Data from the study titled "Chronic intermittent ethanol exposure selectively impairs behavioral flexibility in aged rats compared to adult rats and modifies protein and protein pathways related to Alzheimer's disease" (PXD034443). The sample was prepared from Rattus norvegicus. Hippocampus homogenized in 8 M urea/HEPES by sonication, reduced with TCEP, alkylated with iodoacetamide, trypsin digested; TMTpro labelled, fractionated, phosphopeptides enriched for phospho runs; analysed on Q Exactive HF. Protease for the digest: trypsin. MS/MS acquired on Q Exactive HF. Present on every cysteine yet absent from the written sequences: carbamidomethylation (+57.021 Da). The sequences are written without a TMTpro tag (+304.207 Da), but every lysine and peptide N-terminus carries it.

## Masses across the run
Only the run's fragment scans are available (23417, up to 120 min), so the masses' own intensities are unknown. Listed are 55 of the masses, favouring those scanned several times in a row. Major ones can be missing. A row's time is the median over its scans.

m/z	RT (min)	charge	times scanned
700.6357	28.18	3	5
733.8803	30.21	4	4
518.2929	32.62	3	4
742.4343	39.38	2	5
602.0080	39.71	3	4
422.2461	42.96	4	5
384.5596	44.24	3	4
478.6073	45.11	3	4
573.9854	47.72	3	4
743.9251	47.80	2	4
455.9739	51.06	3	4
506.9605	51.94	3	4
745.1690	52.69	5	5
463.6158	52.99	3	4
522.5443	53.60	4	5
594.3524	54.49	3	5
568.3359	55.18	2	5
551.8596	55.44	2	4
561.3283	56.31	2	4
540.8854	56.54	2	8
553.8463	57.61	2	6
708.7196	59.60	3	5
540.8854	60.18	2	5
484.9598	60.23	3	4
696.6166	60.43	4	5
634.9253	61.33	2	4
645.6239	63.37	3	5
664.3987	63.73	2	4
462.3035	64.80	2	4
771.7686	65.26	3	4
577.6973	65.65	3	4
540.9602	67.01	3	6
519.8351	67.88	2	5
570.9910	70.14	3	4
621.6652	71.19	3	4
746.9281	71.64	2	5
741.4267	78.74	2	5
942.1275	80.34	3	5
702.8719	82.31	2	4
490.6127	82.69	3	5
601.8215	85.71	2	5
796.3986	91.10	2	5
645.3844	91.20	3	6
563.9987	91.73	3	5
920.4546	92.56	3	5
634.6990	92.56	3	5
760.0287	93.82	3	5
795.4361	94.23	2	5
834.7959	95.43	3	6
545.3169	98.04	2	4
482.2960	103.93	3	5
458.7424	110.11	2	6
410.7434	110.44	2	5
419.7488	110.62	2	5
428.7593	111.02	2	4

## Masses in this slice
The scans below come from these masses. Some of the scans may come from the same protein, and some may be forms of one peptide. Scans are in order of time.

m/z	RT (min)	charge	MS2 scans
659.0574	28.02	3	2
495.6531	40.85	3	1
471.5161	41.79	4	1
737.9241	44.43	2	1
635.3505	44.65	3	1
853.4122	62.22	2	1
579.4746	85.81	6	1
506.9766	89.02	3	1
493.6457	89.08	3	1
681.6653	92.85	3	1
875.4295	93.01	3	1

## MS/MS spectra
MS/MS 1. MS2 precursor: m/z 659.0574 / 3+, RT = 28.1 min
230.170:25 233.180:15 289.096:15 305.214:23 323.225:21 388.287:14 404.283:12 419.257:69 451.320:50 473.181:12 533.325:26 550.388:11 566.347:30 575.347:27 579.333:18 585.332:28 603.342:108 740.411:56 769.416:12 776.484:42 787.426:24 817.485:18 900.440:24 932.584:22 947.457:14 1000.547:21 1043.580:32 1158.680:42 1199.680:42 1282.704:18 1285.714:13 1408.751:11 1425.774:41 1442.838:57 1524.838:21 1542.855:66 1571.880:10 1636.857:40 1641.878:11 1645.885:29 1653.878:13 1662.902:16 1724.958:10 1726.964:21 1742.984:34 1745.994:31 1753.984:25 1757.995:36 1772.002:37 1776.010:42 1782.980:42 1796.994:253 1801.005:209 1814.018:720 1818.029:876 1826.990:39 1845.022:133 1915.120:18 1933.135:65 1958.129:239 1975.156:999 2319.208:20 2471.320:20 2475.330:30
Ions assigned:
451.320,y1 +K
550.388,y2 +V
776.484,y4 +PE
932.584,y5 +R
1158.680,y7 +PE
1442.838,y9 +QR
1571.880,y10 +E
404.283,b1 +V
533.325,b2 +E
817.485,b4 +QR
1043.580,b6 +PE
1199.680,b7 +R
1425.774,b9 +PE
1524.838,b10 +V
1408.751,b9-NH3
1975.156,parent
305.214,whole tag
What it could be:
1. VEQRPERPEVK	highly likely

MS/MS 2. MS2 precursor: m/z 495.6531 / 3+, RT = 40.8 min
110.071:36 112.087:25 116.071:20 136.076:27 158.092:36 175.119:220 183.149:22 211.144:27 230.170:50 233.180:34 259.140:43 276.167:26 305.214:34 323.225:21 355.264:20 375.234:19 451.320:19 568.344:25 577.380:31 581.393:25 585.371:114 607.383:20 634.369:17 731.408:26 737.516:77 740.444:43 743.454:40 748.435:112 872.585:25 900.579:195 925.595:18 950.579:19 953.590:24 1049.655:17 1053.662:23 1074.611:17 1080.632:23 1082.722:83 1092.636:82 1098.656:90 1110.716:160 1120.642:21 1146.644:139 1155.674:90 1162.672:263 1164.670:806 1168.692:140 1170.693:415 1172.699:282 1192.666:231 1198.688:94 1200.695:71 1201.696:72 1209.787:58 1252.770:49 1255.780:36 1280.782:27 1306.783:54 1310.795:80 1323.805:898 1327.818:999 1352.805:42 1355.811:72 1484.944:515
Ions assigned:
175.119,y1 +R
276.167,y2 +T
375.234,y3 +V
585.371,y5 +PL
748.435,y6 +Y
737.516,b1 +K
900.579,b2 +Y
1110.716,b4 +PL
1209.787,b5 +V
158.092,y1-NH3
259.140,y2-NH3
568.344,y5-NH3
731.408,y6-NH3
872.585,a2
1082.722,a4
1484.944,parent
112.087,imm. R-NH3
136.076,imm. Y
305.214,whole tag
What it could be:
1. KYPLVTR	almost certain

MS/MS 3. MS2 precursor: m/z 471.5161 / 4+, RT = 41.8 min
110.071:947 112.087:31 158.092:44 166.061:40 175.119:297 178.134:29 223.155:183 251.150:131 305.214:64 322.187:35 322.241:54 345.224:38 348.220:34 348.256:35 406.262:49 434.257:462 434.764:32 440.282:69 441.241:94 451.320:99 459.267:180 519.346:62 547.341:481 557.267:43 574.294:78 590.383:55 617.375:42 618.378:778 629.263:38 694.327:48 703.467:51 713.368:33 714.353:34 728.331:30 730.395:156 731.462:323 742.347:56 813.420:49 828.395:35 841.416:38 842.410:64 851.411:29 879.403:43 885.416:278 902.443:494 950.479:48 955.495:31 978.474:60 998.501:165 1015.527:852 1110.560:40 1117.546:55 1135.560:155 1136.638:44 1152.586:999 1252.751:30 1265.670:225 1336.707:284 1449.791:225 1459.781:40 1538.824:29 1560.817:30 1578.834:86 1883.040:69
Ions assigned:
175.119,y1 +R
345.224,y3 +AV
459.267,y4 +N
574.294,y5 +D
730.395,y6 +R
902.443,y8 +GD
1015.527,y9 +I
1152.586,y10 +H
1265.670,y11 +I
1336.707,y12 +A
1449.791,y13 +I
434.257,b1 +E
547.341,b2 +I
618.378,b3 +A
731.462,b4 +I
434.764,b5 2+ +H
1538.824,b11
158.092,y1-NH3
557.267,y5-NH3
713.368,y6-NH3
828.395,y7-NH3
885.416,y8-NH3
998.501,y9-NH3
1135.560,y10-NH3
406.262,a1
519.346,a2
590.383,a3
703.467,a4
1883.040,parent
223.155,IH-CO internal
251.150,IH internal
322.187,AIH internal
110.071,imm. H
112.087,imm. R-NH3
305.214,whole tag
What it could be:
1. EIAIHIGDRDNAVR	almost certain

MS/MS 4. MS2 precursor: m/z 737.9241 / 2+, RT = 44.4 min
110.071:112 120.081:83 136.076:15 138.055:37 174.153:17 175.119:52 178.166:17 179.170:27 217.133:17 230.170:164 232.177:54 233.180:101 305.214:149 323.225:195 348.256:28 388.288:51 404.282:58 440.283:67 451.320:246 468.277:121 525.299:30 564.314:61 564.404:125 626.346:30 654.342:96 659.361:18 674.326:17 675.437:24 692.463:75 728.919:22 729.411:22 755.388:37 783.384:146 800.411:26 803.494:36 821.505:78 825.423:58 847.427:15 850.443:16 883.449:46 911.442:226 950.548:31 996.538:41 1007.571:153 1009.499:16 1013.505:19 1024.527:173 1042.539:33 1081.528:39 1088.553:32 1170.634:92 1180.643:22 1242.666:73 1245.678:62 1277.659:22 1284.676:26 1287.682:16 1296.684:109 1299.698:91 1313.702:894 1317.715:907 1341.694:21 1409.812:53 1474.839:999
Ions assigned:
451.320,y1 +K
564.404,y2 +L
692.463,y3 +Q
821.505,y4 +E
950.548,y5 +E
1007.571,y6 +G
468.277,b1 +Y
525.299,b2 +G
654.342,b3 +E
783.384,b4 +E
911.442,b5 +Q
1024.527,b6 +L
675.437,y3-NH3
803.494,y4-H2O
440.283,a1
626.346,a3
755.388,a4
883.449,a5
996.538,a6
728.919,parent-H2O 2+
729.411,parent-NH3 2+
1474.839,parent
136.076,imm. Y
305.214,whole tag
What it could be:
1. YGEEQLK	almost certain

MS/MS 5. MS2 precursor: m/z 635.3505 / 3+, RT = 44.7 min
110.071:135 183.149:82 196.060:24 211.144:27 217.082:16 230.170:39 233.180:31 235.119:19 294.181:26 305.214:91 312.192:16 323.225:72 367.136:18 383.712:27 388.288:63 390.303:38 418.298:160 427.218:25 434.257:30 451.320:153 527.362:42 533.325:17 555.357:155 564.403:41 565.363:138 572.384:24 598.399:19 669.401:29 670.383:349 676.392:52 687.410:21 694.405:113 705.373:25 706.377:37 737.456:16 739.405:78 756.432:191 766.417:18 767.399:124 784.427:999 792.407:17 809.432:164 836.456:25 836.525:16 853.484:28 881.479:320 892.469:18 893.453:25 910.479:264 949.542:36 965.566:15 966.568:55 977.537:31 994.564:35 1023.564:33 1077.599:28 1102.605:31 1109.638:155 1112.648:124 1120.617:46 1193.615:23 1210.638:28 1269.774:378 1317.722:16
Ions assigned:
451.320,y1 +K
565.363,y2 +N
694.405,y3 +E
809.432,y4 +D
910.479,y5 +T
1023.564,y6 +L
1120.617,y7 +P
418.298,b1 +L
555.357,b2 +H
670.383,b3 +D
784.427,b4 +N
881.479,b5 +P
994.564,b6 +L
1210.638,b8 +TD
676.392,y3-H2O
792.407,y4-NH3
892.469,y5-H2O
893.453,y5-NH3
1102.605,y7-H2O
766.417,b4-H2O
767.399,b4-NH3
383.712,b4-H2O 2+
977.537,b6-NH3
1077.599,b7-H2O
1193.615,b8-NH3
390.303,a1
527.362,a2
756.432,a4
853.484,a5
966.568,a6
183.149,PL-CO internal
211.144,PL internal
217.082,TD internal
294.181,PLT-H2O internal
312.192,PLT internal
367.136,HDN internal
427.218,PLTD internal
110.071,imm. H
305.214,whole tag
What it could be:
1. LHDNPLTDENK	almost certain

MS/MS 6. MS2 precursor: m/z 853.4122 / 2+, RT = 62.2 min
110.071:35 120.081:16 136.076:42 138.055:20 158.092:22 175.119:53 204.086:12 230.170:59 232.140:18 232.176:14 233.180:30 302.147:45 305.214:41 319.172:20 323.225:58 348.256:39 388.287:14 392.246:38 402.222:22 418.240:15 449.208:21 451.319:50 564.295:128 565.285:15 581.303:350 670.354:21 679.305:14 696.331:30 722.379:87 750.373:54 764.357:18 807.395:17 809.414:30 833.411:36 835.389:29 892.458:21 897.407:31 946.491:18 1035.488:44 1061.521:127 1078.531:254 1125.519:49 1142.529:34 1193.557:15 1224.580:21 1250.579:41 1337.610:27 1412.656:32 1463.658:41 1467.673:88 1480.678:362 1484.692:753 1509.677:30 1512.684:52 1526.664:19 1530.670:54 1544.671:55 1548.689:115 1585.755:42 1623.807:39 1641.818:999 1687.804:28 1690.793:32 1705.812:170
Ions assigned:
175.119,y1 +R
232.140,y2 +G
319.172,y3 +S
418.240,y4 +V
581.303,y5 +Y
696.331,y6 +D
809.414,y7 +I
1142.529,y9 +WM[+15.9949]
392.246,b1 +S
564.295,b3 +GD
750.373,b4 +W
897.407,b5 +M[+15.9949]
1125.519,b7 +ID
158.092,y1-NH3
302.147,y3-NH3
679.305,y6-NH3
1078.531,y9-CH4SO
1193.557,y10-CH4SO
1250.579,y11-CH4SO
833.411,b5-CH4SO
946.491,b6-CH4SO
1061.521,b7-CH4SO
1224.580,b8-CH4SO
722.379,a4
1705.812,parent
136.076,imm. Y
305.214,whole tag
What it could be:
1. SGDWM[+15.9949]IDYVSGR	almost certain

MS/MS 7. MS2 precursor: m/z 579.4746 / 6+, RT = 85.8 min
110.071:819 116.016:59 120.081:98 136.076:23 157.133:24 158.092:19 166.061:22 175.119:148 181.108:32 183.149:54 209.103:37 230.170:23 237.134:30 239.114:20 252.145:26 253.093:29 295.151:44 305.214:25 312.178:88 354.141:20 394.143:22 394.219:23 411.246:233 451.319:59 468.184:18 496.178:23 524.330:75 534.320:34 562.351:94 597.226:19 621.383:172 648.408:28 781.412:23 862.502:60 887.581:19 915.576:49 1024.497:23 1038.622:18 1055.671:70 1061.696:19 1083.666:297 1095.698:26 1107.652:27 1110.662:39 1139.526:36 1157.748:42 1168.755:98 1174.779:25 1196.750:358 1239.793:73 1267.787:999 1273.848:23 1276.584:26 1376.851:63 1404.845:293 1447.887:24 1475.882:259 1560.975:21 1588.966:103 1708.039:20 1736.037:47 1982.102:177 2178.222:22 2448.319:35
Ions assigned:
175.119,y1 +R
312.178,y2 +H
411.246,y3 +V
524.330,y4 +I
621.383,y5 +P
781.412,y6 +C
1024.497,y8 +NE
1139.526,y9 +D
1276.584,y10 +H
915.576,b5
1083.666,b7 +PA
1196.750,b8 +I
1267.787,b9 +A
1404.845,b10 +H
1475.882,b11 +A
1588.966,b12 +L
1736.037,b13 +F
1982.102,b15 +MD
2448.319,b19
158.092,y1-NH3
295.151,y2-NH3
394.219,y3-NH3
2178.222,b17-H2O
887.581,a5
1055.671,a7
1168.755,a8
1239.793,a9
1376.851,a10
1447.887,a11
1560.975,a12
1708.039,a13
181.108,AH-CO internal
209.103,AH internal
237.134,VH internal
239.114,TH internal
253.093,HD internal
354.141,THD internal
394.143,FMD internal
468.184,THDN internal
496.178,HDNE internal
110.071,imm. H
120.081,imm. F
305.214,whole tag
What it could be:
1. LRPLMPAIAHALFMDITHDNECPIVHR	almost certain

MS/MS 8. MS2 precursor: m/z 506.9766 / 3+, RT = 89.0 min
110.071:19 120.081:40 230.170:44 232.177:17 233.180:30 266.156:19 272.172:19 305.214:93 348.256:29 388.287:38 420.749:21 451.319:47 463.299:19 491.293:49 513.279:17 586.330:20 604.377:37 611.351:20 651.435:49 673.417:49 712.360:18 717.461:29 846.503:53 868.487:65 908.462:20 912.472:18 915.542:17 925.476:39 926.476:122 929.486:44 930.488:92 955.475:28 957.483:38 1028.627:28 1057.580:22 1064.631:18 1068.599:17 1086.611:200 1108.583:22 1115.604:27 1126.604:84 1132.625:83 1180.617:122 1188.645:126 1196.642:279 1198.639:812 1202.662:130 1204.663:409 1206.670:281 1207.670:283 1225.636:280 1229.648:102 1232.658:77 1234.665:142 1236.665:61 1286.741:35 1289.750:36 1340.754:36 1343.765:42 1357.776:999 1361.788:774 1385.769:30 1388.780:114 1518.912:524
Ions assigned:
451.319,y1 +K
651.435,y3 +LS
915.542,y5 +LE[+21.9819]
1028.627,y6 +L
491.293,b1 +W
604.377,b2 +L
717.461,b3 +L
868.487,b4 +E[+21.9819]
1068.599,b6 +LS
463.299,a1
1518.912,parent
305.214,whole tag
What it could be:
1. WLLELSK with a sodium ion in place of a proton (+21.982 Da) (unlocalised)	about even

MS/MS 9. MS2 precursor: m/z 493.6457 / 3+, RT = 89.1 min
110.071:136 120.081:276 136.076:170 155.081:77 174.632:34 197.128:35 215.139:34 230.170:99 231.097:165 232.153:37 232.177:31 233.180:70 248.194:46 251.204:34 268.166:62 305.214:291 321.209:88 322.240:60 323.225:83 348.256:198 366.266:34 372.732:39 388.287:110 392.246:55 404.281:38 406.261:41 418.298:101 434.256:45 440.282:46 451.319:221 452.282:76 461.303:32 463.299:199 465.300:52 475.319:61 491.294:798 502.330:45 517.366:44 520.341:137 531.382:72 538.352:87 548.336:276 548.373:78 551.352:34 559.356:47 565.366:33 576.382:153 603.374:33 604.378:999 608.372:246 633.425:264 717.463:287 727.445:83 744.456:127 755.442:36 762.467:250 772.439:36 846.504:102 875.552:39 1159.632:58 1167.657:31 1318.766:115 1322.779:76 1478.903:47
Ions assigned:
451.319,y1 +K
520.341,y2 +S[-18.0106]
633.425,y3 +L
762.467,y4 +E
875.552,y5 +L
491.294,b1 +W
604.378,b2 +L
717.463,b3 +L
846.504,b4 +E
502.330,y2-H2O
744.456,y4-H2O
372.732,y4-H2O 2+
463.299,a1
576.382,a2
305.214,whole tag
What it could be:
1. WLLELS[-18.0106]K	highly likely

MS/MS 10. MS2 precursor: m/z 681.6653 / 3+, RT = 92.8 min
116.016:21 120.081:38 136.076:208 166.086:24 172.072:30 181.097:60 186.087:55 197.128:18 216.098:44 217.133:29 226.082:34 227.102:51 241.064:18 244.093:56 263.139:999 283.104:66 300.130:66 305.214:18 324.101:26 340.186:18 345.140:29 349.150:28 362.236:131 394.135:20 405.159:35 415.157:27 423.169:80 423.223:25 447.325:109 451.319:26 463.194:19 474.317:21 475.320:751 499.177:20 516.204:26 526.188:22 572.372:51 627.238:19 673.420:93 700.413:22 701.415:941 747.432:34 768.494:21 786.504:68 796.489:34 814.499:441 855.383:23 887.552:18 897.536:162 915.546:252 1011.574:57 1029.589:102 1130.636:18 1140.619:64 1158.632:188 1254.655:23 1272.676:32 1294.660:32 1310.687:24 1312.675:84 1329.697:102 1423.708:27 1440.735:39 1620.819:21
Ions assigned:
166.086,y1 +F
263.139,y2 +P
423.169,y3 +C
362.236,b1 +G
475.320,b2 +L
572.372,b3 +P
701.415,b4 +E
814.499,b5 +L
915.546,b6 +T
1029.589,b7 +N
1158.632,b8 +E
1272.676,b9 +N
1329.697,b10 +G
1620.819,b12 +QY
405.159,y3-H2O
796.489,b5-H2O
897.536,b6-H2O
1011.574,b7-H2O
1140.619,b8-H2O
1254.655,b9-H2O
1312.675,b10-NH3
1440.735,b11-NH3
447.325,a2
673.420,a4
786.504,a5
887.552,a6
1130.636,a8
172.072,NG internal
186.087,GQ internal
216.098,TN internal
226.082,NE-H2O internal
227.102,PE internal
244.093,NE internal
300.130,NGQ internal
324.101,YC internal
340.186,LPE internal
345.140,TNE internal
349.150,GQY internal
415.157,NENG internal
463.194,NGQY internal
120.081,imm. F
136.076,imm. Y
305.214,whole tag
What it could be:
1. GLPELTNENGQYCPF	almost certain

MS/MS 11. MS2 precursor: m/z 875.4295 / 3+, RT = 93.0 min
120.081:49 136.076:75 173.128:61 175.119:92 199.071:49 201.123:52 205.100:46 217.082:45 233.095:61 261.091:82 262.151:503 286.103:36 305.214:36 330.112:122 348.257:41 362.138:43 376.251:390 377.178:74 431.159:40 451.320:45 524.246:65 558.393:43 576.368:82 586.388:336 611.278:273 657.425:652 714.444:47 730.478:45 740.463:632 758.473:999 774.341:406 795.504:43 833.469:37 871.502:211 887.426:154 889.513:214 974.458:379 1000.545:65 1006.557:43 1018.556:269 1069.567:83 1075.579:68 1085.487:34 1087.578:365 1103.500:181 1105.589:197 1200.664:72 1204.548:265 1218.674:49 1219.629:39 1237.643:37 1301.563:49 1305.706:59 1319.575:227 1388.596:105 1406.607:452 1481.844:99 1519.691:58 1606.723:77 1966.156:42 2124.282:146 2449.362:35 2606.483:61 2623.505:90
Ions assigned:
175.119,y1 +R
262.151,y2 +S
377.178,y3 +D
524.246,y4 +F
611.278,y5 +S
774.341,y6 +Y
887.426,y7 +L
974.458,y8 +S
1103.500,y9 +E
1204.548,y10 +T
1319.575,y11 +D
1406.607,y12 +S
1519.691,y13 +L
1606.723,y14 +S
376.251,b1 +A
586.388,b3 +PL
657.425,b4 +A
758.473,b5 +T
889.513,b6 +M
1018.556,b7 +E
1105.589,b8 +S
1218.674,b9 +L
1305.706,b10 +S
1085.487,y9-H2O
1301.563,y11-H2O
1388.596,y12-H2O
740.463,b5-H2O
871.502,b6-H2O
1000.545,b7-H2O
1087.578,b8-H2O
1200.664,b9-H2O
348.257,a1
558.393,a3
730.478,a5
173.128,SL-CO internal
199.071,ES-H2O internal
201.123,SL internal
205.100,TM-CO internal
217.082,ES internal
233.095,TM internal
261.091,ME internal
362.138,TME internal
120.081,imm. F
136.076,imm. Y
305.214,whole tag
What it could be:
1. APLATMESLSDTESLYSFDSR	almost certain

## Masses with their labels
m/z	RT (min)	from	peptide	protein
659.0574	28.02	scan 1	VEQRPERPEVK	Plekha6
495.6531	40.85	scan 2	KYPLVTR	Agl
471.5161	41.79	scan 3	EIAIHIGDRDNAVR	Ckap5
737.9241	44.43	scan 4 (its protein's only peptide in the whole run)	YGEEQLK	Fcho1 (rests on one peptide)
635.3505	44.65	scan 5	LHDNPLTDENK	Naa15
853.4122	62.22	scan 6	SGDWM[+15.9949]IDYVSGR	Agl
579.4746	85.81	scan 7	LRPLMPAIAHALFMDITHDNECPIVHR	Agl
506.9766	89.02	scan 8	WLLELSK + a sodium ion in place of a proton (+21.982 Da) (site open) (only a guess)	Agl, if the peptide is right
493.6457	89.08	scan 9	WLLELS[-18.0106]K	Agl
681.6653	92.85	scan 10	GLPELTNENGQYCPF	Agl
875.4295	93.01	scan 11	APLATMESLSDTESLYSFDSR	Dagla

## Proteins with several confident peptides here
- Scans 2, 6, 7, 9 and 10: 5 peptides of Glycogen debranching enzyme (Agl, A6HVA9). These scans cover residues 422-428, 609-635, 962-973, 1296-1302 and 1499-1513 of its 1532 residues. Scan 8 may belong here too.